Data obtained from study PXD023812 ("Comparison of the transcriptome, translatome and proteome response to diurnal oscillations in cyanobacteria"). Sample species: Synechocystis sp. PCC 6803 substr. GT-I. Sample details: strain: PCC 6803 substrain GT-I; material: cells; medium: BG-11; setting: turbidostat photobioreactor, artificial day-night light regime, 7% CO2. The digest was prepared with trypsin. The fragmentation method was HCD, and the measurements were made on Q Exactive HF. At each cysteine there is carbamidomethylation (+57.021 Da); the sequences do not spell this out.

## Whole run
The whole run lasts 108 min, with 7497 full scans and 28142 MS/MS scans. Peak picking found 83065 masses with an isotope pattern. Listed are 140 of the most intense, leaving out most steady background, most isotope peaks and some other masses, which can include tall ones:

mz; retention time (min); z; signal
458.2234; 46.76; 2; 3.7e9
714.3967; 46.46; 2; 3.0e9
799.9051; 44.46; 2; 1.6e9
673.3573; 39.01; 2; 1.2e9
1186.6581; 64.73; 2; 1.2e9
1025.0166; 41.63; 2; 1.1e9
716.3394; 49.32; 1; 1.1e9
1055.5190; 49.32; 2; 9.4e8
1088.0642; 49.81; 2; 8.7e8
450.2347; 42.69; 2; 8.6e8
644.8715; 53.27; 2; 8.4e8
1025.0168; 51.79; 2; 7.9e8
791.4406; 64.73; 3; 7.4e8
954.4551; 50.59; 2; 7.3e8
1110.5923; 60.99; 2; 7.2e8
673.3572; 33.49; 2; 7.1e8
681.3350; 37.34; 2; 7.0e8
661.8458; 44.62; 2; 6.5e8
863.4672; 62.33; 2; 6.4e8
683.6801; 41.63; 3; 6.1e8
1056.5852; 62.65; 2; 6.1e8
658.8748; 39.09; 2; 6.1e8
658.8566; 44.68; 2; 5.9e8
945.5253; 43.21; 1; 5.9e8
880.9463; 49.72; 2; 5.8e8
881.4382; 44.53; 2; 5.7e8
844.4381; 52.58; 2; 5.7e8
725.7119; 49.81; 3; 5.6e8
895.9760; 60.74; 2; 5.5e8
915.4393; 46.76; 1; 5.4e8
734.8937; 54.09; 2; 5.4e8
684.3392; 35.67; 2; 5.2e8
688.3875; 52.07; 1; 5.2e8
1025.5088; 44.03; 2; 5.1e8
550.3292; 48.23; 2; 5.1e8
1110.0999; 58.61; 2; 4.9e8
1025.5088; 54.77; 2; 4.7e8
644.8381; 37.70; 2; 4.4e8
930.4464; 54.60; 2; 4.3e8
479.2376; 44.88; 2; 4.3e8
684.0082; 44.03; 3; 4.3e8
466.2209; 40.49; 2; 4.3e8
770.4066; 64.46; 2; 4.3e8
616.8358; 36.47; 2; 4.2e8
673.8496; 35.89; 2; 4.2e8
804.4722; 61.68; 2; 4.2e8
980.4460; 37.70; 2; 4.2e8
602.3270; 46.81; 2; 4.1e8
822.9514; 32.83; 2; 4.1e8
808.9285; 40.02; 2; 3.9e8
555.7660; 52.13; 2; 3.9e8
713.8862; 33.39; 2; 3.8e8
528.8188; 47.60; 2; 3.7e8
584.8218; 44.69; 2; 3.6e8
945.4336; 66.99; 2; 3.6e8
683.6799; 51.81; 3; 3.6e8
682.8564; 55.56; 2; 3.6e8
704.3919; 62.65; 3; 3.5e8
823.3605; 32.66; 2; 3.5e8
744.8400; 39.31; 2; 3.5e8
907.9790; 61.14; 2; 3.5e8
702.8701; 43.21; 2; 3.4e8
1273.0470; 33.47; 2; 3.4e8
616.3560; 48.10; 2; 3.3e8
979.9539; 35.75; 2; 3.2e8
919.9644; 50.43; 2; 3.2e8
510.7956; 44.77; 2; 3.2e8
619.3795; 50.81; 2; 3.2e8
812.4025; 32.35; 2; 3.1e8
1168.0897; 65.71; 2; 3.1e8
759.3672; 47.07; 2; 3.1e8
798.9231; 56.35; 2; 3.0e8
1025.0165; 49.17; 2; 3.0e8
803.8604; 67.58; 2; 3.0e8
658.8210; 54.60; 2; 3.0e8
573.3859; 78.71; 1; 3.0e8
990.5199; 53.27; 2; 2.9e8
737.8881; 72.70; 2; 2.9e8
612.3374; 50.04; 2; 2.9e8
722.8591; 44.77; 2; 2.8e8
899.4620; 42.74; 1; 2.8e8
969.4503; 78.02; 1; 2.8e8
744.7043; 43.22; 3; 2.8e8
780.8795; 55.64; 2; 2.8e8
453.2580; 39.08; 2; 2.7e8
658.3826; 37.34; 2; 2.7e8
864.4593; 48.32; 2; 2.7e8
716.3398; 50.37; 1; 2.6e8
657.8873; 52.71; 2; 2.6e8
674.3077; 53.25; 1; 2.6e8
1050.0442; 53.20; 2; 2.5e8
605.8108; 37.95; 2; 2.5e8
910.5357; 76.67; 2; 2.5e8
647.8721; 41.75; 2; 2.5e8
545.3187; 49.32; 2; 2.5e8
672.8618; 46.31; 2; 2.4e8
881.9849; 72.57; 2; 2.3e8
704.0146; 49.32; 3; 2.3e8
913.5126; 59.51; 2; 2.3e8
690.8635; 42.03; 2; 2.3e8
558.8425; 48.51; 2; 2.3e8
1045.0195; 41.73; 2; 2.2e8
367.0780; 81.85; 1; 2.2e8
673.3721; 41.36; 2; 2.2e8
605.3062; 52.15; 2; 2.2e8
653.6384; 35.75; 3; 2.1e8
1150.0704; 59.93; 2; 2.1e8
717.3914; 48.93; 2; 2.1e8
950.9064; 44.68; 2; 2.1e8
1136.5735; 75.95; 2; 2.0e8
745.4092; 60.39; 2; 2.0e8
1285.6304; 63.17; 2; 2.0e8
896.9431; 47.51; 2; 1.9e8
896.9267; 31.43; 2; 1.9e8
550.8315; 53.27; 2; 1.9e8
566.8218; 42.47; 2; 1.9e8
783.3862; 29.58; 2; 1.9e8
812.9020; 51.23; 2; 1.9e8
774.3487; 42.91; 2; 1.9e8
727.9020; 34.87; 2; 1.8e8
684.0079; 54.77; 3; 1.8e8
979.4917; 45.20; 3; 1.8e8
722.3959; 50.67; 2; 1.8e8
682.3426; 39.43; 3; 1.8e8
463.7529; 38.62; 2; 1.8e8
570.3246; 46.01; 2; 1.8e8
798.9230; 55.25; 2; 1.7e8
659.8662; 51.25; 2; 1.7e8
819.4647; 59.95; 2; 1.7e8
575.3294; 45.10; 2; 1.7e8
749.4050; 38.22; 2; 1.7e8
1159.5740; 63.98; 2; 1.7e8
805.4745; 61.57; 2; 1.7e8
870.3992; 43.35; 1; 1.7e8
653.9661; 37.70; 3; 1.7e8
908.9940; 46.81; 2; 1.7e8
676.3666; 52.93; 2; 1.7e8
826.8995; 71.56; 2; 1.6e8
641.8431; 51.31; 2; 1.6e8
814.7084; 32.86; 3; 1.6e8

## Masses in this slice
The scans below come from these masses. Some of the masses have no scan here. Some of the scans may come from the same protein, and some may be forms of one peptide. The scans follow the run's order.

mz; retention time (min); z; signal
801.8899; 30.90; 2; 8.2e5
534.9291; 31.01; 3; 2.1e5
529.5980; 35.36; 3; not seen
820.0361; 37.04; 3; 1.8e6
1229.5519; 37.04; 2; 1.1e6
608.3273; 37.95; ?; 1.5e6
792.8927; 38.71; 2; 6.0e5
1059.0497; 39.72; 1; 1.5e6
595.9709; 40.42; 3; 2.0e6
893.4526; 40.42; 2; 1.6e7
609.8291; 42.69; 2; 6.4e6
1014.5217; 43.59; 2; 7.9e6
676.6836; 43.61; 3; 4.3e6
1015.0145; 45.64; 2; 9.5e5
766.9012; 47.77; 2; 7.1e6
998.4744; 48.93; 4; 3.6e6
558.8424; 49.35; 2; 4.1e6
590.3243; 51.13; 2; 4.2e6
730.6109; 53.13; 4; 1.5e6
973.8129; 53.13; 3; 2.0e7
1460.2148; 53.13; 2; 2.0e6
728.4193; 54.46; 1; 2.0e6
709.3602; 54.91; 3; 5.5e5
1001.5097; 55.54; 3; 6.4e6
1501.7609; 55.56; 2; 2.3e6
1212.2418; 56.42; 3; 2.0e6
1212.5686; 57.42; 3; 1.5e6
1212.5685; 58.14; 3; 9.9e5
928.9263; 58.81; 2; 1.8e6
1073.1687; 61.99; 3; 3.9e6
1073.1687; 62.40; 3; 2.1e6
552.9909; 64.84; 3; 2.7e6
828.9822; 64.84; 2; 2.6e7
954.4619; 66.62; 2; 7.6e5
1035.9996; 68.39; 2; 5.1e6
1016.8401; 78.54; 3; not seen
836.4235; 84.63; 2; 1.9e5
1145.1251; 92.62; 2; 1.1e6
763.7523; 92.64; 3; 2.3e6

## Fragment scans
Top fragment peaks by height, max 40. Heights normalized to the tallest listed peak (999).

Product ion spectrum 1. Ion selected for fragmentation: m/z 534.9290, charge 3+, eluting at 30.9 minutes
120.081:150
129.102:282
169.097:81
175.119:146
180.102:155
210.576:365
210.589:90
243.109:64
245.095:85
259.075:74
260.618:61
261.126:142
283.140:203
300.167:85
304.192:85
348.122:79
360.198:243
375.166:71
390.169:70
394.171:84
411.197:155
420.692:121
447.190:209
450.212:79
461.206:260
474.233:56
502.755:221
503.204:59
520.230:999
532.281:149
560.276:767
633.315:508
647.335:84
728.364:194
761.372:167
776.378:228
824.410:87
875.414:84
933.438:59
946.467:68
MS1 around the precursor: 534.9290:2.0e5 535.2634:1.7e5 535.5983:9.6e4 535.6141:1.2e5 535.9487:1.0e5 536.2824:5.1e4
Call: IM(ox)EAVPANQLCGQR
Probability correct: 99%
From: Slr1259 protein (slr1259, P73799)
Interpreted peaks:
ion	m/z
y(1)	175.119
y(3)	360.198
y(4)	520.230
y(4) 2+	260.618
y(5)	633.315
y(6)	761.372
y(7)	875.414
b(2)	261.126
b(3)	390.169
b(4)	461.206
b(5)	560.276
b(7)	728.364
y(4)-NH3	503.204
a(5)	532.281
int(PA)	169.097
int(NQ)	243.109
int(PAN)	283.140
int(M(ox)EA)	348.122
int(PANQ)	411.197
int(M(ox)EAV)	447.190

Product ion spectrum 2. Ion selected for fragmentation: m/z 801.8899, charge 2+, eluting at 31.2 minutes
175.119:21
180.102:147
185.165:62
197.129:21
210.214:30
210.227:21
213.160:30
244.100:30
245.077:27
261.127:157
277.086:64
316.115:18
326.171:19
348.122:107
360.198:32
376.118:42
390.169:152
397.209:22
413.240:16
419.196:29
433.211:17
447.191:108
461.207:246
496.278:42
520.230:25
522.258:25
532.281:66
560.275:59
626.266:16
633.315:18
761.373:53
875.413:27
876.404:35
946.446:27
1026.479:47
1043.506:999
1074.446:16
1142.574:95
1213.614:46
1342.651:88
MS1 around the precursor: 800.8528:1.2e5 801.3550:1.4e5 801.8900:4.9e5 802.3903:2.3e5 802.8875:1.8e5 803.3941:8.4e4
Same neutral mass as scan 1, at another charge and at about the same time. The peaks in common include scan 1's b(4), b(5), y(1), y(3), y(4), y(5), y(6) and y(7).
Call: IM(ox)EAVPANQLCGQR
Probability correct: 99%
From: Slr1259 protein (slr1259, P73799)
Interpreted peaks:
ion	m/z
y(1)	175.119
y(3)	360.198
y(4)	520.230
y(5)	633.315
y(6)	761.373
y(7)	875.413
y(8)	946.446
y(9)	1043.506
y(9) 2+	522.258
y(10)	1142.574
y(11)	1213.614
y(12)	1342.651
b(2)	261.127
b(3)	390.169
b(4)	461.207
b(5)	560.275
y(9)-NH3	1026.479
b(2)-CH4SO	197.129
b(3)-CH4SO	326.171
b(4)-CH4SO	397.209
b(5)-CH4SO	496.278
a(4)	433.211
a(5)	532.281
int(M(ox)E)	277.086
int(M(ox)EA)	348.122
int(M(ox)EAV)	447.191

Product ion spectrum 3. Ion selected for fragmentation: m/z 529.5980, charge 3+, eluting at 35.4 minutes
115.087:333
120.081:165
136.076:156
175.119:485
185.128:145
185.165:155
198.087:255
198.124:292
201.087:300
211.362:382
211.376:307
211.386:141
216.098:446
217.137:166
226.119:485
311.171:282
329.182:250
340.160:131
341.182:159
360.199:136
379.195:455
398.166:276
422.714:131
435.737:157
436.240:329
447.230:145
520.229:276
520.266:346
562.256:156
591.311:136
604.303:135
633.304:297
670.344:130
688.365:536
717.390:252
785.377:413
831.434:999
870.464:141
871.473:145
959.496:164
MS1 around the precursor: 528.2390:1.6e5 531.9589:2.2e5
Against scan 1, this peptide measures about 15.99 Da lighter. The peaks in common include that scan's y(1), y(3), y(4) and y(5).
Call: IMEAVPANQLCGQR
Probability correct: 90%
From: Slr1259 protein (slr1259, P73799)
Interpreted peaks:
ion	m/z
y(1)	175.119
y(3)	360.199
y(4)	520.229
y(5)	633.304
a(2)	217.137

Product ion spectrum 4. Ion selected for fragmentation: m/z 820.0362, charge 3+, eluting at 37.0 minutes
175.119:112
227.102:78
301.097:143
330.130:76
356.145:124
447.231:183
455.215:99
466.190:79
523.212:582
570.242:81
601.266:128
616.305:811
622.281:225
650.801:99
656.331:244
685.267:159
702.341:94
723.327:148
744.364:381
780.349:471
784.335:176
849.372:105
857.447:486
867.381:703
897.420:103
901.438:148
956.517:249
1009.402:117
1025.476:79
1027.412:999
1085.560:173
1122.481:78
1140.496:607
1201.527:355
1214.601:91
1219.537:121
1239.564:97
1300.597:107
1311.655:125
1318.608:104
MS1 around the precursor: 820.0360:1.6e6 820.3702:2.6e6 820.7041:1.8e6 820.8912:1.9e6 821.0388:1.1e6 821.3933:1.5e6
Call: LGSTNTQAQCGTVLCSGTVGCMR
Probability correct: 99%
From: Putative OxPP cycle protein OpcA (opcA, P73720)
Interpreted peaks:
ion	m/z
y(1)	175.119
y(3)	466.190
y(4)	523.212
y(5)	622.281
y(6)	723.327
y(7)	780.349
y(8)	867.381
y(9)	1027.412
y(10)	1140.496
y(11)	1239.564
b(7)	702.341
b(9)	901.438
b(12)	1219.537
b(13)	1318.608
y(8)-H2O	849.372
y(9)-H2O	1009.402
y(10)-H2O	1122.481
b(12)-H2O	1201.527
b(13)-H2O	1300.597
Further peaks fit a co-eluting peptide: VDDPEEVLQPNETR (2+, m/z 820.89): b(3) 330.130, y(5) 616.305, b(6) 685.267, y(6) 744.364, b(7) 784.335, y(7) 857.447, b(8) 897.420, y(8) 956.517, b(9) 1025.476, y(9) 1085.560, y(10) 1214.601, y(11) 1311.655

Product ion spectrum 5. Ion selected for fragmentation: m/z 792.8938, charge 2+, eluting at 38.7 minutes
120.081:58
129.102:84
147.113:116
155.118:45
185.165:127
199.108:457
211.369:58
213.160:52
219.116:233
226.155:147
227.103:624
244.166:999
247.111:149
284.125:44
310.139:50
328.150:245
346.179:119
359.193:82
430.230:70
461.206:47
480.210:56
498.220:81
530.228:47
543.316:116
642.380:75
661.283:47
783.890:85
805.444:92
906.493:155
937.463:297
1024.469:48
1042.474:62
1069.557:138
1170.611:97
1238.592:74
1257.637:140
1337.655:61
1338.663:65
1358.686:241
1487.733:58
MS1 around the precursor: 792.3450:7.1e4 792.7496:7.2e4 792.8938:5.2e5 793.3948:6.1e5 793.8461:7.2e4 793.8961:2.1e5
Call: PETSTYTYVIADPK
Probability correct: 99%
From: Slr1259 protein (slr1259, P73799)
Interpreted peaks:
ion	m/z
y(1)	147.113
y(2)	244.166
y(3)	359.193
y(4)	430.230
y(5)	543.316
y(6)	642.380
y(7)	805.444
y(8)	906.493
y(9)	1069.557
y(10)	1170.611
y(11)	1257.637
y(12)	1358.686
y(13)	1487.733
b(2)	227.103
b(3)	328.150
b(9)	1042.474
y(1)-H2O	129.102
y(2)-H2O	226.155
b(3)-H2O	310.139
b(5)-H2O	498.220
b(6)-H2O	661.283
b(9)-H2O	1024.469
a(2)	199.108
parent-H2O 2+	783.890
int(VI-CO)	185.165
int(VI)	213.160
int(ADP)	284.125

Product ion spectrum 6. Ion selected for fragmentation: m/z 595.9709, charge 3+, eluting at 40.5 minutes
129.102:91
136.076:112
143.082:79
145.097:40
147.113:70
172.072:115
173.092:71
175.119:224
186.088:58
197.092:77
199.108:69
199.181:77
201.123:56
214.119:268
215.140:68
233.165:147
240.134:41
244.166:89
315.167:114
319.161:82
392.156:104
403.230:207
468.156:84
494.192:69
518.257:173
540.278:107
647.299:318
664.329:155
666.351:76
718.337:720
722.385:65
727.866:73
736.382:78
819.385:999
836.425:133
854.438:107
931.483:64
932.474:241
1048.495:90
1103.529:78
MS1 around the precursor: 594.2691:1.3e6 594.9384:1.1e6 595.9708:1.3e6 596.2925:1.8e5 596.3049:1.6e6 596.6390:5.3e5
Call: VNTPTGIGNITAEDVER
Probability correct: 99%
From: Phenylalanine--tRNA ligase beta subunit (pheT, P74296)
Interpreted peaks:
ion	m/z
y(1)	175.119
y(3)	403.230
y(4)	518.257
y(5)	647.299
y(6)	718.337
y(7)	819.385
y(8)	932.474
y(10)	1103.529
b(2)	214.119
b(3)	315.167
b(9)	854.438
y(14)-NH3 2+	727.866
b(2)-NH3	197.092
b(7)-NH3	666.351
b(8)-H2O	722.385
b(9)-H2O	836.425
int(TA-CO)	145.097
int(GN)	172.072
int(TA)	173.092
int(TP)	199.108
int(IT)	215.140
int(PTGIGN)	540.278

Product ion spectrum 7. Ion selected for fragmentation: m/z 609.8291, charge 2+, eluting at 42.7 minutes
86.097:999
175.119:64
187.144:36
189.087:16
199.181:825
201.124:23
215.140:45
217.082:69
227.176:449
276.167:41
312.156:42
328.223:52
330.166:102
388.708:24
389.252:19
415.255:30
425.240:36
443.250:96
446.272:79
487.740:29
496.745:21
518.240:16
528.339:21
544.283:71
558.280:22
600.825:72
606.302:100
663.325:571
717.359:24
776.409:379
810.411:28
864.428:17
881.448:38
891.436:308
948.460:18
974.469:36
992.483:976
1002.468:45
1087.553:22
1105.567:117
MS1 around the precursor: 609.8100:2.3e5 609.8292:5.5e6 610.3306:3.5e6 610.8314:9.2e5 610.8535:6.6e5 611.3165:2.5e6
Call: ILTDLGCGLTR
Probability correct: 99%
From: Phenylalanine--tRNA ligase beta subunit (pheT, P74296)
Interpreted peaks:
ion	m/z
y(1)	175.119
y(2)	276.167
y(3)	389.252
y(4)	446.272
y(5)	606.302
y(6)	663.325
y(7)	776.409
y(7) 2+	388.708
y(8)	891.436
y(9)	992.483
y(9) 2+	496.745
y(10)	1105.567
b(2)	227.176
b(3)	328.223
b(4)	443.250
y(9)-H2O	974.469
y(9)-H2O 2+	487.740
y(10)-H2O	1087.553
y(10)-H2O 2+	544.283
b(4)-H2O	425.240
a(2)	199.181
a(4)	415.255
parent-H2O 2+	600.825
int(LT-CO)	187.144
int(TD-CO)	189.087
int(LT)	215.140
int(TD)	217.082
int(LTD-H2O)	312.156
int(LTD)	330.166
immonium L/I	86.097

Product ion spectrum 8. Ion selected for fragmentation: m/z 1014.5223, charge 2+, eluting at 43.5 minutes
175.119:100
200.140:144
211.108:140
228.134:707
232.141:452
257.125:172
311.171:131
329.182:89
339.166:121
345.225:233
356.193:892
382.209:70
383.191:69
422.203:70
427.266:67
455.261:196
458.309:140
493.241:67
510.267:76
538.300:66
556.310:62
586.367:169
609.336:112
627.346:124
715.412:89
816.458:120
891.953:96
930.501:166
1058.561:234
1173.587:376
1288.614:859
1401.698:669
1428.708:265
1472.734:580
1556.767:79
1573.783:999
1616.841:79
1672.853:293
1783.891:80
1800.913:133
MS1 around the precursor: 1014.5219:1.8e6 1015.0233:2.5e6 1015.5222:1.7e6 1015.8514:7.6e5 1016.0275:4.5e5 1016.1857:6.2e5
Call: VQQVTALDDQNTEQLLGR
Probability correct: 99%
From: Putative OxPP cycle protein OpcA (opcA, P73720)
Interpreted peaks:
ion	m/z
y(1)	175.119
y(2)	232.141
y(3)	345.225
y(4)	458.309
y(5)	586.367
y(6)	715.412
y(7)	816.458
y(8)	930.501
y(9)	1058.561
y(10)	1173.587
y(11)	1288.614
y(12)	1401.698
y(13)	1472.734
y(14)	1573.783
y(15)	1672.853
y(16)	1800.913
b(2)	228.134
b(3)	356.193
b(4)	455.261
b(5)	556.310
b(6)	627.346
y(14)-NH3	1556.767
y(16)-NH3	1783.891
y(16)-H2O 2+	891.953
b(2)-NH3	211.108
b(3)-NH3	339.166
b(5)-H2O	538.300
b(6)-H2O	609.336
a(2)	200.140
a(4)	427.266
int(QQ)	257.125
int(QVT-H2O)	311.171
int(QVT)	329.182

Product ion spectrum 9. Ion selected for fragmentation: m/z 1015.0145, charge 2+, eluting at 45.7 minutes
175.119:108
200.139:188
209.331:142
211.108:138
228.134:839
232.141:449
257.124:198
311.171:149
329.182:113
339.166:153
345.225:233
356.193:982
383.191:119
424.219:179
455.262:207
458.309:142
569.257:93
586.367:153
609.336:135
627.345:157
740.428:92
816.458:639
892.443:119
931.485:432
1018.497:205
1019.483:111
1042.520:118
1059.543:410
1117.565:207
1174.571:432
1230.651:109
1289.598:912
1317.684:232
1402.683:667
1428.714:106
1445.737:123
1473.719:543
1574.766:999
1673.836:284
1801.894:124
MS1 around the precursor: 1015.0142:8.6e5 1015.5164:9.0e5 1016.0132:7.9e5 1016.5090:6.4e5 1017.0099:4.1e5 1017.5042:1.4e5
Relative to scan 8, this peptide measures about 0.98 Da heavier. Shared peaks include scan 8's b(4), b(6), y(1), y(2), y(3), y(4), y(5) and y(7). Moved by the same mass: that scan's y(8) to 931.485, y(9) to 1059.543, y(10) to 1174.571, y(11) to 1289.598, y(12) to 1402.683.
Call: VQQVTALDDQN(deam)TEQLLGR
Probability correct: 99%
From: Putative OxPP cycle protein OpcA (opcA, P73720)
Interpreted peaks:
ion	m/z
y(1)	175.119
y(2)	232.141
y(3)	345.225
y(4)	458.309
y(5)	586.367
y(7)	816.458
y(8)	931.485
y(9)	1059.543
y(10)	1174.571
y(11)	1289.598
y(12)	1402.683
y(13)	1473.719
y(14)	1574.766
y(15)	1673.836
y(16)	1801.894
b(2)	228.134
b(3)	356.193
b(4)	455.262
b(6)	627.345
b(7)	740.428
y(9)-NH3	1042.520
y(16)-H2O 2+	892.443
b(2)-NH3	211.108
b(3)-NH3	339.166
b(6)-H2O	609.336
a(2)	200.139
int(QQ)	257.124
int(QVT-H2O)	311.171
int(QVT)	329.182

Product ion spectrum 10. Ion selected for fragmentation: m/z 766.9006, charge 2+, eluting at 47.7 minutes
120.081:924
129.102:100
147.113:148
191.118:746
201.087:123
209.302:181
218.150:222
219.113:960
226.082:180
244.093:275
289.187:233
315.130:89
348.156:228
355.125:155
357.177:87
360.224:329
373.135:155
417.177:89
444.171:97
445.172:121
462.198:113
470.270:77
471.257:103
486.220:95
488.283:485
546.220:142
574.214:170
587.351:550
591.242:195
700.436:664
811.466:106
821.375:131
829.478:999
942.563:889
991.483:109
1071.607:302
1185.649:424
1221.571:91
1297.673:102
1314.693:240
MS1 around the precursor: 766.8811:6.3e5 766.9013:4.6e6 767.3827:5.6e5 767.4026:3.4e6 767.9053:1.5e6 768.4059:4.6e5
Call: FAENELELVQAAAK
Probability correct: 99%
From: Photosystem I reaction center subunit IV (psaE, P12975)
Interpreted peaks:
ion	m/z
y(1)	147.113
y(2)	218.150
y(3)	289.187
y(4)	360.224
y(5)	488.283
y(6)	587.351
y(7)	700.436
y(8)	829.478
y(9)	942.563
y(10)	1071.607
y(11)	1185.649
y(12)	1314.693
b(2)	219.113
b(3)	348.156
b(4)	462.198
b(5)	591.242
y(1)-H2O	129.102
y(5)-NH3	471.257
y(8)-H2O	811.466
y(12)-NH3	1297.673
b(4)-NH3	445.172
b(5)-NH3	574.214
a(2)	191.118
int(AE)	201.087
int(EN-H2O)	226.082
int(EN)	244.093
int(AEN)	315.130
int(ENE-H2O)	355.125
int(NEL)	357.177
int(ENE)	373.135
int(AENE)	444.171
int(ENEL)	486.220
immonium F	120.081

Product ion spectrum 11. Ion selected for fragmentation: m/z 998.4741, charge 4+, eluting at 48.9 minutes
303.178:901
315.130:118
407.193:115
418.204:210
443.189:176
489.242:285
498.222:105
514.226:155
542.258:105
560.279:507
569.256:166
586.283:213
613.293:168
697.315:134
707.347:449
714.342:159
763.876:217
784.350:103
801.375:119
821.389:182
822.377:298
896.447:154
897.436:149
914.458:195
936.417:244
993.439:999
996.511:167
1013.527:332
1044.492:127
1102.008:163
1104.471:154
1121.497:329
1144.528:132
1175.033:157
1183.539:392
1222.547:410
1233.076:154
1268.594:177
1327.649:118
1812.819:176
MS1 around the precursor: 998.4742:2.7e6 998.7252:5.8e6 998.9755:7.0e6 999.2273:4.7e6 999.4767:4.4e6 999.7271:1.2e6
Call: unknown

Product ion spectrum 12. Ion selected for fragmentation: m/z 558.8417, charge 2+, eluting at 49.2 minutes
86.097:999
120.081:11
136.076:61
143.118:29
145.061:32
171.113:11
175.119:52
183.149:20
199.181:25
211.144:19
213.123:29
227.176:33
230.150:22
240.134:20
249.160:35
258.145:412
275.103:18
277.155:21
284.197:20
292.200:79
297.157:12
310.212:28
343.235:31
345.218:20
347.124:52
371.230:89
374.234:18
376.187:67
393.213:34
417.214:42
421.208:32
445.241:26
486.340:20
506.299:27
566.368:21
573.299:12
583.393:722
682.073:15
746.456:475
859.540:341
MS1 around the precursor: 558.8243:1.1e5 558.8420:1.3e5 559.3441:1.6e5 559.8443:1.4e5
Call: SGILYPVIVR
Probability correct: 99%
From: Photosystem I reaction center subunit IV (psaE, P12975)
Interpreted peaks:
ion	m/z
y(1)	175.119
y(4)	486.340
y(5)	583.393
y(5) 2+	292.200
y(6)	746.456
y(7)	859.540
b(2)	145.061
b(3)	258.145
b(4)	371.230
y(5)-NH3	566.368
b(3)-H2O	240.134
a(3)	230.150
a(4)	343.235
int(GI-CO)	143.118
int(GI)	171.113
int(IL-CO)	199.181
int(IL)	227.176
int(LY-CO)	249.160
int(LY)	277.155
int(GIL)	284.197
int(PVI)	310.212
immonium L/I	86.097
immonium Y	136.076

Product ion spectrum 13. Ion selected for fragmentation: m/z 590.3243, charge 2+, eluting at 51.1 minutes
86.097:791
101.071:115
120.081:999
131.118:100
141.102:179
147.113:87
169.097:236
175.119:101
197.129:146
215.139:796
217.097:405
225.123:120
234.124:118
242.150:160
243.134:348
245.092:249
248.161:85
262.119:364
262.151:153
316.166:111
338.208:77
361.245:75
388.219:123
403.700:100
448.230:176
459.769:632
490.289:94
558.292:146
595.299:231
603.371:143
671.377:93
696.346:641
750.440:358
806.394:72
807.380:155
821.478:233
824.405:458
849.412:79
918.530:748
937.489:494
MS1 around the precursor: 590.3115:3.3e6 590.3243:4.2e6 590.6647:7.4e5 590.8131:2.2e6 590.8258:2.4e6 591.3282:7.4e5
Call: FNPAFLELTK
Probability correct: 99%
From: Slr0338 protein (slr0338, Q55548)
Interpreted peaks:
ion	m/z
y(1)	147.113
y(2)	248.161
y(3)	361.245
y(4)	490.289
y(5)	603.371
y(6)	750.440
y(7)	821.478
y(8)	918.530
y(8) 2+	459.769
b(2)	262.119
b(2)-NH3	245.092
a(2)	234.124
int(PA-CO)	141.102
int(PA)	169.097
int(LT-H2O)	197.129
int(LT)	215.139
int(PAF)	316.166
int(PAFLE)	558.292
int(PAFLEL)	671.377
immonium L/I	86.097
immonium F	120.081
Further peaks fit a co-eluting peptide: EILQTFWSR (2+, m/z 590.31): y(1) 175.119, b(2) 243.134, y(2) 262.151, y(3) 448.230, y(4) 595.299, y(5) 696.346, y(6) 824.405, y(7) 937.489

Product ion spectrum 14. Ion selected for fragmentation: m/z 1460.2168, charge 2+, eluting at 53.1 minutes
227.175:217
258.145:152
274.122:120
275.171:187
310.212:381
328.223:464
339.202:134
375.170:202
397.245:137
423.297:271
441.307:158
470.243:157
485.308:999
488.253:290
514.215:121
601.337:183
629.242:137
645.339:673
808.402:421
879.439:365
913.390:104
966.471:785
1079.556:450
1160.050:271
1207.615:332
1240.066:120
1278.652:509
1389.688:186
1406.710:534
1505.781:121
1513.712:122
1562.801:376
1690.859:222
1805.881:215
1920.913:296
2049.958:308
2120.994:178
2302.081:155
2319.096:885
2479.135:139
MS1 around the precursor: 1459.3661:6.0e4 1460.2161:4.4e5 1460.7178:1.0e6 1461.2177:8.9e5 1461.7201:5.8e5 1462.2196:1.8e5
Call: IITLCPTAEDDQGVQAQLSAYCPIQK
Probability correct: 99%
From: Putative OxPP cycle protein OpcA (opcA, P73720)
Interpreted peaks:
ion	m/z
y(2)	275.171
y(4)	485.308
y(5)	645.339
y(6)	808.402
y(7)	879.439
y(8)	966.471
y(9)	1079.556
y(10)	1207.615
y(11)	1278.652
y(12)	1406.710
y(13)	1505.781
y(14)	1562.801
y(15)	1690.859
y(16)	1805.881
y(17)	1920.913
y(18)	2049.958
y(19)	2120.994
y(21)	2319.096
y(21) 2+	1160.050
y(22)	2479.135
y(22) 2+	1240.066
b(2)	227.175
b(3)	328.223
b(4)	441.307
b(5)	601.337
b(14)	1513.712
y(2)-NH3	258.145
y(12)-NH3	1389.688
y(21)-NH3	2302.081
b(3)-H2O	310.212
b(4)-H2O	423.297
int(LC)	274.122
int(PIQ)	339.202
int(TLC)	375.170
int(ITLC)	488.253
int(PTAED)	514.215
int(PTAEDD)	629.242

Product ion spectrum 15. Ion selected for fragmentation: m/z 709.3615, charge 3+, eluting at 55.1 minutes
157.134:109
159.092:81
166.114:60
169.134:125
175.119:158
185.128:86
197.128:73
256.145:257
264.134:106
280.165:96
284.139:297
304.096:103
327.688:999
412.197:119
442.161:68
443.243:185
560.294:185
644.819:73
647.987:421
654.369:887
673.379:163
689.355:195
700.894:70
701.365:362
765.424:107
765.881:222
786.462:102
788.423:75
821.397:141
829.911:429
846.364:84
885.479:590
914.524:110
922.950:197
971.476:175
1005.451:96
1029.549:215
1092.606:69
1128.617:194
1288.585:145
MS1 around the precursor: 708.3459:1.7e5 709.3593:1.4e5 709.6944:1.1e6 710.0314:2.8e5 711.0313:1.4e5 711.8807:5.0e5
Call: LAPWQELTAEAFDPPERR
Probability correct: 99%
From: Putative OxPP cycle protein OpcA (opcA, P73720)
Interpreted peaks:
ion	m/z
y(1)	175.119
y(2) 2+	166.114
y(5)	654.369
y(5) 2+	327.688
y(11) 2+	644.819
y(12) 2+	701.365
y(13) 2+	765.881
y(14) 2+	829.911
y(15) 2+	922.950
y(16) 2+	971.476
y(16) 3+	647.987
b(2)	185.128
y(14)-NH3 2+	821.397
a(2)	157.134
int(PW-CO)	256.145
int(PW)	284.139
int(PWQ)	412.197
immonium W	159.092

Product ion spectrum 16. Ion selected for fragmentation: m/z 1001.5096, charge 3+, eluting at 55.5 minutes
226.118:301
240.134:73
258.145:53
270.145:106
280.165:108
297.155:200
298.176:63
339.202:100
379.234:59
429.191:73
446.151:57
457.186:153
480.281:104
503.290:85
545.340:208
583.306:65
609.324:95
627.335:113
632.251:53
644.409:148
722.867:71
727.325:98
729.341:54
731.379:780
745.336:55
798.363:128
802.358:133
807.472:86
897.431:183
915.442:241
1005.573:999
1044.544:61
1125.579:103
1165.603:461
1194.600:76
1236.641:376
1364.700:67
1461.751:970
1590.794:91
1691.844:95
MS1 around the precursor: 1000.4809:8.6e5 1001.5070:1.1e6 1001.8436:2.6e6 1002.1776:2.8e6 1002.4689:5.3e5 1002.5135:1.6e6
Call: AVSVSDQDLPISVTEPQACPTYVGTVIR
Probability correct: 99%
From: Phenylalanine--tRNA ligase beta subunit (pheT, P74296)
Interpreted peaks:
ion	m/z
y(5)	545.340
y(6)	644.409
y(7)	807.472
y(9)	1005.573
y(9) 2+	503.290
y(10)	1165.603
y(10) 2+	583.306
y(11)	1236.641
y(12)	1364.700
y(13)	1461.751
y(13) 2+	731.379
y(14)	1590.794
y(15)	1691.844
y(19) 2+	1044.544
b(3)	258.145
b(8)	802.358
b(9)	915.442
b(11)	1125.579
y(13)-NH3 2+	722.867
b(3)-H2O	240.134
b(4)-H2O	339.202
b(9)-H2O	897.431
b(12)-H2O	1194.600
int(PQ)	226.118
int(PIS-H2O)	280.165
int(PQA)	297.155
int(PIS)	298.176
int(SDQD)	446.151
int(PQAC)	457.186
int(PISVTE)	627.335

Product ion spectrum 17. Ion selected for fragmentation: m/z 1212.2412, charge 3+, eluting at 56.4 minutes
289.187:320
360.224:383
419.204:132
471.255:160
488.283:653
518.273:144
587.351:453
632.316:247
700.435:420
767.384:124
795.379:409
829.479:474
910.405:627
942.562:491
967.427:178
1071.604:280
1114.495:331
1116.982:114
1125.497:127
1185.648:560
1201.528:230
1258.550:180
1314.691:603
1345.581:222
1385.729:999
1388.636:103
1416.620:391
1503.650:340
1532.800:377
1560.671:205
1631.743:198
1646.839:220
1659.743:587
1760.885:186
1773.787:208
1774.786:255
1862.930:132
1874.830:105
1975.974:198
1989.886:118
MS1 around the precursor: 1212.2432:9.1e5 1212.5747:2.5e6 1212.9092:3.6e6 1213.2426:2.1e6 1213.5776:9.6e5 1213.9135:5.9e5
Compared with scan 10, the neutral mass is about 2101.92 Da heavier. Recurring here: scan 10's y(5), y(6), y(7), y(8), y(9), y(10), y(11) and y(12).
Call: FDRVNYN(deam)GFSGSASGVNTNNFAENELELVQAAAK
Probability correct: 99%
From: Photosystem I reaction center subunit IV (psaE, P12975)
Interpreted peaks:
ion	m/z
y(3)	289.187
y(4)	360.224
y(5)	488.283
y(6)	587.351
y(7)	700.435
y(8)	829.479
y(9)	942.562
y(10)	1071.604
y(11)	1185.648
y(12)	1314.691
y(13)	1385.729
y(14)	1532.800
y(15)	1646.839
y(16)	1760.885
y(18)	1975.974
b(3)	419.204
b(4)	518.273
b(5)	632.316
b(6)	795.379
b(7)	910.405
b(8)	967.427
b(9)	1114.495
b(10)	1201.528
b(11)	1258.550
b(12)	1345.581
b(13)	1416.620
b(14)	1503.650
b(15)	1560.671
b(16)	1659.743
b(17)	1773.787
b(18)	1874.830
b(21) 2+	1125.497
y(5)-NH3	471.255
b(21)-NH3 2+	1116.982
a(6)	767.384
a(16)	1631.743
b(17) iso1	1774.786

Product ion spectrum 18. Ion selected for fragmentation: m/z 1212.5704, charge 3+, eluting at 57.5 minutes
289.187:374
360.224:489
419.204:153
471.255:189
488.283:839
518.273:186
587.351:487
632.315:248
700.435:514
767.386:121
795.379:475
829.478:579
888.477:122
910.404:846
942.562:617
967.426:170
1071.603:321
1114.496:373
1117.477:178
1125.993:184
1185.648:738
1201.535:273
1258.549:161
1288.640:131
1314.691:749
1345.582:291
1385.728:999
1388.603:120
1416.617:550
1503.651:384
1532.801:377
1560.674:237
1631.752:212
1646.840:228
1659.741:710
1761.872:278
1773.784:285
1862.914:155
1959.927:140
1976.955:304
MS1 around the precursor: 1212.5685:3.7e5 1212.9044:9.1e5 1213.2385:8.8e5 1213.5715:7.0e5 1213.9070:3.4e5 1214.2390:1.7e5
Against scan 17, this peptide measures about 0.99 Da heavier. The peaks in common include scan 17's y(8), y(9), y(10), y(11), y(12), y(13), y(14) and y(15). Shifted by that mass, divided by the ion's charge: scan 17's b(21) 2+ to 1125.993, y(16) to 1761.872, y(18) to 1976.955.
Call: FDRVNYN(deam)GFSGSASGVNTN(deam)NFAENELELVQAAAK
Probability correct: 85%
Alternative assignments: FDRVNYN(deam)GFSGSASGVNTNN(deam)FAENELELVQAAAK, probability 10%
From: Photosystem I reaction center subunit IV (psaE, P12975)
Interpreted peaks, assuming the first:
ion	m/z
y(3)	289.187
y(4)	360.224
y(5)	488.283
y(6)	587.351
y(7)	700.435
y(8)	829.478
y(9)	942.562
y(10)	1071.603
y(11)	1185.648
y(12)	1314.691
y(13)	1385.728
y(14)	1532.801
y(15)	1646.840
y(16)	1761.872
y(17)	1862.914
y(18)	1976.955
b(3)	419.204
b(4)	518.273
b(5)	632.315
b(6)	795.379
b(7)	910.404
b(8)	967.426
b(9)	1114.496
b(10)	1201.535
b(11)	1258.549
b(12)	1345.582
b(13)	1416.617
b(14)	1503.651
b(15)	1560.674
b(16)	1659.741
b(17)	1773.784
b(21) 2+	1125.993
y(5)-NH3	471.255
y(18)-NH3	1959.927
b(21)-NH3 2+	1117.477
a(6)	767.386
a(16)	1631.752

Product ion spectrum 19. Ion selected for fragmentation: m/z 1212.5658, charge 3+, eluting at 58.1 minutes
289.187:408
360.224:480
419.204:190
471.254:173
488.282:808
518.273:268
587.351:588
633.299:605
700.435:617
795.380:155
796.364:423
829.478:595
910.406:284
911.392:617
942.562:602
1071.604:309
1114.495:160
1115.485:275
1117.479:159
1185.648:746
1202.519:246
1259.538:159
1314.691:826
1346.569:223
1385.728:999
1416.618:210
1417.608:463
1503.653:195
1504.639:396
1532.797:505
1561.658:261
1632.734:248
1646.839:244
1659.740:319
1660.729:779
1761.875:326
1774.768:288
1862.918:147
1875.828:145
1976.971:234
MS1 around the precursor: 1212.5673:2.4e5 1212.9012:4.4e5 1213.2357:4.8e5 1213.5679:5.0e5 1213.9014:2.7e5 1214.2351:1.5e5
The same precursor as scan 18. A modification may sit on another residue here, which would move the fragments between the two sites. Shared peaks include that scan's y(8), y(9), y(10), y(11), y(12), y(13), y(14) and y(15).
Call: FDRVN(deam)YN(deam)GFSGSASGVNTNNFAENELELVQAAAK
Probability correct: 98%
From: Photosystem I reaction center subunit IV (psaE, P12975)
Interpreted peaks:
ion	m/z
y(3)	289.187
y(4)	360.224
y(5)	488.282
y(6)	587.351
y(7)	700.435
y(8)	829.478
y(9)	942.562
y(10)	1071.604
y(11)	1185.648
y(12)	1314.691
y(13)	1385.728
y(14)	1532.797
y(15)	1646.839
b(3)	419.204
b(4)	518.273
b(5)	633.299
b(6)	796.364
b(7)	911.392
b(9)	1115.485
b(10)	1202.519
b(11)	1259.538
b(12)	1346.569
b(13)	1417.608
b(14)	1504.639
b(15)	1561.658
b(16)	1660.729
b(17)	1774.768
b(18)	1875.828
y(5)-NH3	471.254
b(21)-NH3 2+	1117.479
a(16)	1632.734

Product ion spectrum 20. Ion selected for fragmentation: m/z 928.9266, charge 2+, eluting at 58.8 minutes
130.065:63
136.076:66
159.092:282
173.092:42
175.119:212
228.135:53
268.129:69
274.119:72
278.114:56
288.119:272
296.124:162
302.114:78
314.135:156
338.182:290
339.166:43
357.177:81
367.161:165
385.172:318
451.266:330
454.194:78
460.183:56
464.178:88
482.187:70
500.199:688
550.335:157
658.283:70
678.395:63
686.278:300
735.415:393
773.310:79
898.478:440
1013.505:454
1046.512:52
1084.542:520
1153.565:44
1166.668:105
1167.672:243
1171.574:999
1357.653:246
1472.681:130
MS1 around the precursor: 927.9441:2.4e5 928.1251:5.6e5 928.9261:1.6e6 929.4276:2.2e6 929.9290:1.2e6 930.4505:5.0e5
Call: (pyro)-QTTADWSADYGQVLYR
Probability correct: 99%
From: Slr0338 protein (slr0338, Q55548)
Interpreted peaks:
ion	m/z
y(1)	175.119
y(2)	338.182
y(3)	451.266
y(4)	550.335
y(5)	678.395
y(6)	735.415
y(7)	898.478
y(8)	1013.505
y(9)	1084.542
y(10)	1171.574
y(11)	1357.653
y(12)	1472.681
b(3)	314.135
b(4)	385.172
b(5)	500.199
b(6)	686.278
b(7)	773.310
y(10)-H2O	1153.565
b(3)-H2O	296.124
b(4)-H2O	367.161
b(5)-H2O	482.187
a(4)	357.177
a(6)	658.283
int(TA)	173.092
int(QV)	228.135
int(WS)	274.119
int(TAD)	288.119
int(DW)	302.114
int(ADWS)	460.183
int(DYGQ)	464.178
immonium Y	136.076
immonium W	159.092

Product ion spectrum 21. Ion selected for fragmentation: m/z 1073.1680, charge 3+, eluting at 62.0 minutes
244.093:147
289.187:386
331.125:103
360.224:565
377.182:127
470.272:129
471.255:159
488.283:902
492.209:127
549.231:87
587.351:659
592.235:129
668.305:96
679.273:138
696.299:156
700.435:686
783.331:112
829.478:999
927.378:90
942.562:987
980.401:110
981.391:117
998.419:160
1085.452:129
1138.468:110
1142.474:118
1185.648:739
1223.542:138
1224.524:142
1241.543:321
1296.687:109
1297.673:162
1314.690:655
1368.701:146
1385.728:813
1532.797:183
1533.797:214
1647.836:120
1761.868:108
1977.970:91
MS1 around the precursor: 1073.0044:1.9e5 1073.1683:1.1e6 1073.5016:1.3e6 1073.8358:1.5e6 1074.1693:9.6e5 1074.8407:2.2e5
Relative to scan 17, the neutral mass is about 417.22 Da lighter. The peaks in common include scan 17's y(6), y(7), y(8), y(9), y(11), y(12), y(13) and y(14).
Call: VNYN(deam)GFSGSASGVNTNN(deam)FAENELELVQAAAK
Probability correct: 60%
Alternative assignments: VNYN(deam)GFSGSASGVNTN(deam)NFAENELELVQAAAK, probability 30%; VNYN(deam)GFSGSASGVN(deam)TNNFAENELELVQAAAK, probability 5%
From: Photosystem I reaction center subunit IV (psaE, P12975)
Interpreted peaks, assuming the first:
ion	m/z
y(3)	289.187
y(4)	360.224
y(5)	488.283
y(6)	587.351
y(7)	700.435
y(8)	829.478
y(9)	942.562
y(11)	1185.648
y(12)	1314.690
y(13)	1385.728
y(14)	1532.797
y(15)	1647.836
y(16)	1761.868
b(3)	377.182
b(4)	492.209
b(5)	549.231
b(6)	696.299
b(7)	783.331
b(9)	927.378
b(10)	998.419
b(11)	1085.452
b(12)	1142.474
b(13)	1241.543
y(5)-NH3	471.255
y(12)-H2O	1296.687
y(12)-NH3	1297.673
y(13)-NH3	1368.701
b(6)-NH3	679.273
b(10)-NH3	981.391
b(13)-H2O	1223.542
b(13)-NH3	1224.524
a(6)	668.305
int(EN)	244.093
int(TNN(deam))	331.125
y(14) iso1	1533.797

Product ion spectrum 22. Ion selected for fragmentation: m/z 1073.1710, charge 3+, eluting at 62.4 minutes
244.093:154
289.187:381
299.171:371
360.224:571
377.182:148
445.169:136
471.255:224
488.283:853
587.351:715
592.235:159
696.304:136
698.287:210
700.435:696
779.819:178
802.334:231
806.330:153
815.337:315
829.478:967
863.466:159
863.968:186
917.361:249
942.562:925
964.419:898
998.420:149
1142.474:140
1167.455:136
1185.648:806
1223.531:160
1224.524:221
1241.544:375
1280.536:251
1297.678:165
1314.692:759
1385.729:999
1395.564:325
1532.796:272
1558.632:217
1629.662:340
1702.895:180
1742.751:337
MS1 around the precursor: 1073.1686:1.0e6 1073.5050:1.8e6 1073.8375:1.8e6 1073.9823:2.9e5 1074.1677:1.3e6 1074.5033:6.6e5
Call: VNYN(deam)GFSGSASGVNTN(deam)NFAENELELVQAAAK
Probability correct: 35%
Alternative assignments: VNYN(deam)GFSGSASGVNTNN(deam)FAENELELVQAAAK, probability 30%; VNYN(deam)GFSGSASGVN(deam)TNNFAENELELVQAAAK, probability 20%; VNYN(deam)GFSGSASGVNTNNFAENELELVQAAAK as its M+1 isotope, probability 10%
From: Photosystem I reaction center subunit IV (psaE, P12975)
Interpreted peaks, assuming the first:
ion	m/z
y(3)	289.187
y(4)	360.224
y(5)	488.283
y(6)	587.351
y(7)	700.435
y(8)	829.478
y(9)	942.562
y(11)	1185.648
y(12)	1314.692
y(13)	1385.729
y(14)	1532.796
b(3)	377.182
b(6)	696.304
b(10)	998.420
b(12)	1142.474
b(13)	1241.544
y(5)-NH3	471.255
b(13)-H2O	1223.531
b(13)-NH3	1224.524
int(EN)	244.093
int(VQA)	299.171
int(NTN(deam)N)	445.169

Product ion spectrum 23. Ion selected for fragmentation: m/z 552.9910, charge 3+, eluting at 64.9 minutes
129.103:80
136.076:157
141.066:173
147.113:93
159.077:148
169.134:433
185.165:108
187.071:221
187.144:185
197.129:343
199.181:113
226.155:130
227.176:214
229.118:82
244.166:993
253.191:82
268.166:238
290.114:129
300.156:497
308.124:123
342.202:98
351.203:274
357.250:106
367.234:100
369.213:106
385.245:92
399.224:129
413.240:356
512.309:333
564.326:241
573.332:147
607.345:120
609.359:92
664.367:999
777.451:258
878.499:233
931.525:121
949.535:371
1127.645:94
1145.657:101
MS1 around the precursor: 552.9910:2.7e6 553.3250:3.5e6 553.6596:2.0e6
Call: ADILVPVATLGSYLPK
Probability correct: 99%
From: Phenylalanine--tRNA ligase beta subunit (pheT, P74296)
Interpreted peaks:
ion	m/z
y(1)	147.113
y(2)	244.166
y(3)	357.250
y(5)	607.345
y(6)	664.367
y(7)	777.451
y(8)	878.499
y(9)	949.535
y(11)	1145.657
y(11) 2+	573.332
b(2)	187.071
b(3)	300.156
b(4)	413.240
b(5)	512.309
b(6)	609.359
y(1)-H2O	129.103
y(2)-H2O	226.155
y(9)-H2O	931.525
y(11)-H2O	1127.645
y(11)-H2O 2+	564.326
a(2)	159.077
a(4)	385.245
int(VP-CO)	169.134
int(VP)	197.129
int(IL-CO)	199.181
int(IL)	227.176
int(DI)	229.118
int(PVA)	268.166
int(GSY-H2O)	290.114
int(GSY)	308.124
int(DIL)	342.202
int(VPVA)	367.234
int(PVAT)	369.213
immonium Y	136.076

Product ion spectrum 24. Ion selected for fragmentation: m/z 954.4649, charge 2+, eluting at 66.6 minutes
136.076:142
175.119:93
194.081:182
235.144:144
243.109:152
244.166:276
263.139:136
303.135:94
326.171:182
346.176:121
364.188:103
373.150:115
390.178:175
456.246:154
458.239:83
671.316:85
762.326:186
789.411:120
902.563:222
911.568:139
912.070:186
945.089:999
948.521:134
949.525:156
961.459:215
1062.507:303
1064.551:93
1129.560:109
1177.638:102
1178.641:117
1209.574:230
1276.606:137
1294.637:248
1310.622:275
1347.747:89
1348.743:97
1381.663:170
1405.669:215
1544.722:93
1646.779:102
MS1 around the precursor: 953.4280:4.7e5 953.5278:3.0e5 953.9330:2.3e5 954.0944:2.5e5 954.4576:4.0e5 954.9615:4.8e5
Call: QNFIEFMDSLNLPDPK
Probability correct: 90%
From: Slr1259 protein (slr1259, P73799)
Interpreted peaks:
ion	m/z
y(2)	244.166
y(4)	456.246
y(10)	1129.560
y(12)	1405.669
b(2)	243.109
b(3)	390.178
b(3)-NH3	373.150
int(LPD)	326.171

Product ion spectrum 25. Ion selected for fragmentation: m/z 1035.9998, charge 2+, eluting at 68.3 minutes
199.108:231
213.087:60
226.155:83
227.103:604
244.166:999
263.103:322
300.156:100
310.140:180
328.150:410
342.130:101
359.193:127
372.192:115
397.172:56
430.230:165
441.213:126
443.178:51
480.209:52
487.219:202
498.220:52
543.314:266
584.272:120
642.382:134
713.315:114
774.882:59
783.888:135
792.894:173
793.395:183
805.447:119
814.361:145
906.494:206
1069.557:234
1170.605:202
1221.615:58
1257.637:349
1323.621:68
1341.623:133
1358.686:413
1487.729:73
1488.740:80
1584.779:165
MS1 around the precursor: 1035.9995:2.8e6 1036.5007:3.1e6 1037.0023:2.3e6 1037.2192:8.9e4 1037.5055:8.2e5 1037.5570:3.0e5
Against scan 5, this peptide measures about 486.21 Da heavier. Shared peaks include scan 5's y(6), y(7), y(8), y(9), y(10), y(11), y(12) and y(13). Shifted by that mass: that scan's b(2) to 713.315 (b(6) here), b(3) to 814.361 (b(7) here).
Call: (pyro)-QLFDPETSTYTYVIADPK
Probability correct: 99%
From: Slr1259 protein (slr1259, P73799)
Interpreted peaks:
ion	m/z
y(2)	244.166
y(3)	359.193
y(4)	430.230
y(5)	543.314
y(6)	642.382
y(7)	805.447
y(8)	906.494
y(9)	1069.557
y(10)	1170.605
y(11)	1257.637
y(12)	1358.686
y(13)	1487.729
y(14)	1584.779
y(14) 2+	792.894
b(3)	372.192
b(4)	487.219
b(5)	584.272
b(6)	713.315
b(7)	814.361
y(2)-H2O	226.155
y(14)-H2O 2+	783.888
int(PE-CO)	199.108
int(DP)	213.087
int(PE)	227.103
int(FD)	263.103
int(IAD)	300.156
int(PET-H2O)	310.140
int(PET)	328.150
int(DPE)	342.130
int(DPET)	443.178
y(14) 2+ iso1	793.395
y(13) iso1	1488.740

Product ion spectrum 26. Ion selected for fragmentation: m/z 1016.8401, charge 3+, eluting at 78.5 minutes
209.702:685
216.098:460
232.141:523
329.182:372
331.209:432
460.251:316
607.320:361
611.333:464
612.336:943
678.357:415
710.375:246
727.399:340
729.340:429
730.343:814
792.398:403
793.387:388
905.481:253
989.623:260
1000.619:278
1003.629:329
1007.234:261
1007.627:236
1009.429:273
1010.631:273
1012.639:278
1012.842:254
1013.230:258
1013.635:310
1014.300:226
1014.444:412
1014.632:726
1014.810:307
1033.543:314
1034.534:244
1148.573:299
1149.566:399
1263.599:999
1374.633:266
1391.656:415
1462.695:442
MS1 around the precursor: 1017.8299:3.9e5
Call: TNLLDGLITAFANNQAQN(deam)N(deam)GALNAFEVGR
Probability correct: 95%
From: Phenylalanine--tRNA ligase beta subunit (pheT, P74296)
Interpreted peaks:
ion	m/z
y(2)	232.141
y(3)	331.209
y(4)	460.251
y(5)	607.320
y(6)	678.357
y(7)	792.398
y(8)	905.481
y(10)	1033.543
y(11)	1148.573
y(12)	1263.599
y(13)	1391.656
y(14)	1462.695
b(2)	216.098
b(3)	329.182
b(7)	727.399
y(13)-NH3	1374.633
b(7)-NH3	710.375
y(11) iso1	1149.566

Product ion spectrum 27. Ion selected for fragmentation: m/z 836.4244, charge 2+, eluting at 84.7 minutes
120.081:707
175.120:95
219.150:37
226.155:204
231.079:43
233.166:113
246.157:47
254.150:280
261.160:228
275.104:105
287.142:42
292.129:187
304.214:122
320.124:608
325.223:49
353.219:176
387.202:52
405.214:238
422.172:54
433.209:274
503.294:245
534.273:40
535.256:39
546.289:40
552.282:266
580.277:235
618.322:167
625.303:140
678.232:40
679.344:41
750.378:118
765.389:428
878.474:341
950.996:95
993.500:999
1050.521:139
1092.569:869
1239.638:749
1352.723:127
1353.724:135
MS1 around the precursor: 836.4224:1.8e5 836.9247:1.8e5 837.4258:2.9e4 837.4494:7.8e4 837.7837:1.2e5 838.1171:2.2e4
Call: N(deam)GFLFVDIFDSAVAR
Probability correct: 98%
From: Slr0144 protein (slr0144, P74443)
Interpreted peaks:
ion	m/z
y(1)	175.120
y(2)	246.157
y(5)	503.294
y(6)	618.322
y(7)	765.389
y(8)	878.474
y(9)	993.500
y(10)	1092.569
y(11)	1239.638
y(12)	1352.723
b(3)	320.124
b(4)	433.209
b(5)	580.277
b(6)	679.344
a(3)	292.129
a(4)	405.214
a(5)	552.282
int(FL-CO)	233.166
int(FL)	261.160
immonium F	120.081
y(12) iso1	1353.724

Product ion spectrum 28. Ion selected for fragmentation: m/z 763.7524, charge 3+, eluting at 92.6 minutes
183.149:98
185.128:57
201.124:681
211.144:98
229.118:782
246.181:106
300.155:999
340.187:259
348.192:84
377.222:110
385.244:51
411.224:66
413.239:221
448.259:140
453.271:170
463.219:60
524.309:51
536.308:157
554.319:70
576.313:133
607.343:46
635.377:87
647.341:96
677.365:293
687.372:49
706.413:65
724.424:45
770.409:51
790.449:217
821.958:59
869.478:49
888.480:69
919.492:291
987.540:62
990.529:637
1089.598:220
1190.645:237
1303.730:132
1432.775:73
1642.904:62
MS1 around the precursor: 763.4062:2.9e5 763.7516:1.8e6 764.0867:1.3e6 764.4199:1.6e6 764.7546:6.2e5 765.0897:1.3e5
Call: DLALYAPLELTVAELTQAMVK
Probability correct: 99%
From: Phenylalanine--tRNA ligase beta subunit (pheT, P74296)
Interpreted peaks:
ion	m/z
y(2)	246.181
y(3)	377.222
y(4)	448.259
y(6)	677.365
y(7)	790.449
y(8)	919.492
y(9)	990.529
y(10)	1089.598
y(11)	1190.645
y(12)	1303.730
y(13)	1432.775
y(15)	1642.904
y(15) 2+	821.958
b(2)	229.118
b(3)	300.155
b(4)	413.239
b(6)	647.341
a(2)	201.124
a(4)	385.244
int(PL-CO)	183.149
int(LA)	185.128
int(PL)	211.144
int(PLE)	340.187
int(ALY)	348.192
int(APLE)	411.224
int(PLEL)	453.271
int(PLELT)	554.319

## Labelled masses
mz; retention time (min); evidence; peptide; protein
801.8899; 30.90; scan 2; IM(ox)EAVPANQLCGQR; Slr1259 protein (P73799)
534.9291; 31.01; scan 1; IM(ox)EAVPANQLCGQR; Slr1259 protein (P73799)
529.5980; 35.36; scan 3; IMEAVPANQLCGQR; Slr1259 protein (P73799)
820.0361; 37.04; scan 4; LGSTNTQAQCGTVLCSGTVGCMR; opcA
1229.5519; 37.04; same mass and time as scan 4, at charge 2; LGSTNTQAQCGTVLCSGTVGCMR; opcA
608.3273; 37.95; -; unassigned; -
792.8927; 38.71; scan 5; PETSTYTYVIADPK; Slr1259 protein (P73799)
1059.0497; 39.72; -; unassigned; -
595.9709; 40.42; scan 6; VNTPTGIGNITAEDVER; pheT
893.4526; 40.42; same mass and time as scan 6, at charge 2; VNTPTGIGNITAEDVER; pheT
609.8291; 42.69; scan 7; ILTDLGCGLTR; pheT
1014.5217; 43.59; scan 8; VQQVTALDDQNTEQLLGR; opcA
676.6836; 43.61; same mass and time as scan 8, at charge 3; VQQVTALDDQNTEQLLGR; opcA
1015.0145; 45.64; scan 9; VQQVTALDDQN(deam)TEQLLGR; opcA
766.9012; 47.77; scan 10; FAENELELVQAAAK; psaE
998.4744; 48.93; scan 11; unassigned; -
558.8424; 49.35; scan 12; SGILYPVIVR; psaE
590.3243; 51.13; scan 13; FNPAFLELTK; Slr0338 protein (Q55548)
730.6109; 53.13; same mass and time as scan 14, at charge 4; IITLCPTAEDDQGVQAQLSAYCPIQK; opcA
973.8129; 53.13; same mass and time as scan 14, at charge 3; IITLCPTAEDDQGVQAQLSAYCPIQK; opcA
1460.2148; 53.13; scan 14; IITLCPTAEDDQGVQAQLSAYCPIQK; opcA
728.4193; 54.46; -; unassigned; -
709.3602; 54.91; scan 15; LAPWQELTAEAFDPPERR; opcA
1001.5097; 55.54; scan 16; AVSVSDQDLPISVTEPQACPTYVGTVIR; pheT
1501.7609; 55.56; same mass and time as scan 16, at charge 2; AVSVSDQDLPISVTEPQACPTYVGTVIR; pheT
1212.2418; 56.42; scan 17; FDRVNYN(deam)GFSGSASGVNTNNFAENELELVQAAAK; psaE
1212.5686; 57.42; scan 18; FDRVNYN(deam)GFSGSASGVNTN(deam)NFAENELELVQAAAK (site uncertain); psaE
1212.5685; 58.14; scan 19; FDRVN(deam)YN(deam)GFSGSASGVNTNNFAENELELVQAAAK; psaE
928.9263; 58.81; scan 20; (pyro)-QTTADWSADYGQVLYR; Slr0338 protein (Q55548)
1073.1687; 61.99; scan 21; VNYN(deam)GFSGSASGVNTNN(deam)FAENELELVQAAAK (site uncertain); psaE
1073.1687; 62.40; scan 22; VNYN(deam)GFSGSASGVNTN(deam)NFAENELELVQAAAK (modification uncertain); psaE
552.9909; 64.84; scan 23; ADILVPVATLGSYLPK; pheT
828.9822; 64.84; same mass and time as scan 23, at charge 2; ADILVPVATLGSYLPK; pheT
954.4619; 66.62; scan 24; QNFIEFMDSLNLPDPK; Slr1259 protein (P73799)
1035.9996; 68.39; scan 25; (pyro)-QLFDPETSTYTYVIADPK; Slr1259 protein (P73799)
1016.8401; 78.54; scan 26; TNLLDGLITAFANNQAQN(deam)N(deam)GALNAFEVGR; pheT
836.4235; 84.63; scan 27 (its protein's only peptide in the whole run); N(deam)GFLFVDIFDSAVAR; Slr0144 protein (P74443) (rests on one peptide)
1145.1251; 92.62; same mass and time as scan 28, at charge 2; DLALYAPLELTVAELTQAMVK; pheT
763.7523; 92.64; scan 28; DLALYAPLELTVAELTQAMVK; pheT

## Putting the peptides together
- Scans 1, 2, 3, 5, 24 and 25: 4 peptides of Slr1259 protein (slr1259, P73799). These scans cover residues 5-22, 198-213 and 215-228 of its 232 residues.
- Scans 4, 8, 9, 14 and 15: 4 peptides of Putative OxPP cycle protein OpcA (opcA, P73720). These scans cover residues 171-196, 294-311, 396-418 and 430-447 of its 475 residues.
- Scans 6, 7, 16, 23, 26 and 28: 6 peptides of Phenylalanine--tRNA ligase beta subunit (pheT, P74296). These scans cover residues 86-101, 196-223, 426-453, 556-584 and 724-744 of its 810 residues.
- Scans 10, 12, 17, 18, 19, 21 and 22: 4 peptides of Photosystem I reaction center subunit IV (psaE, P12975). These scans cover residues 31-74 of its 74 residues.
- Scans 13 and 20: 2 peptides of Slr0338 protein (slr0338, Q55548). These scans cover residues 144-153 and 269-284 of its 364 residues.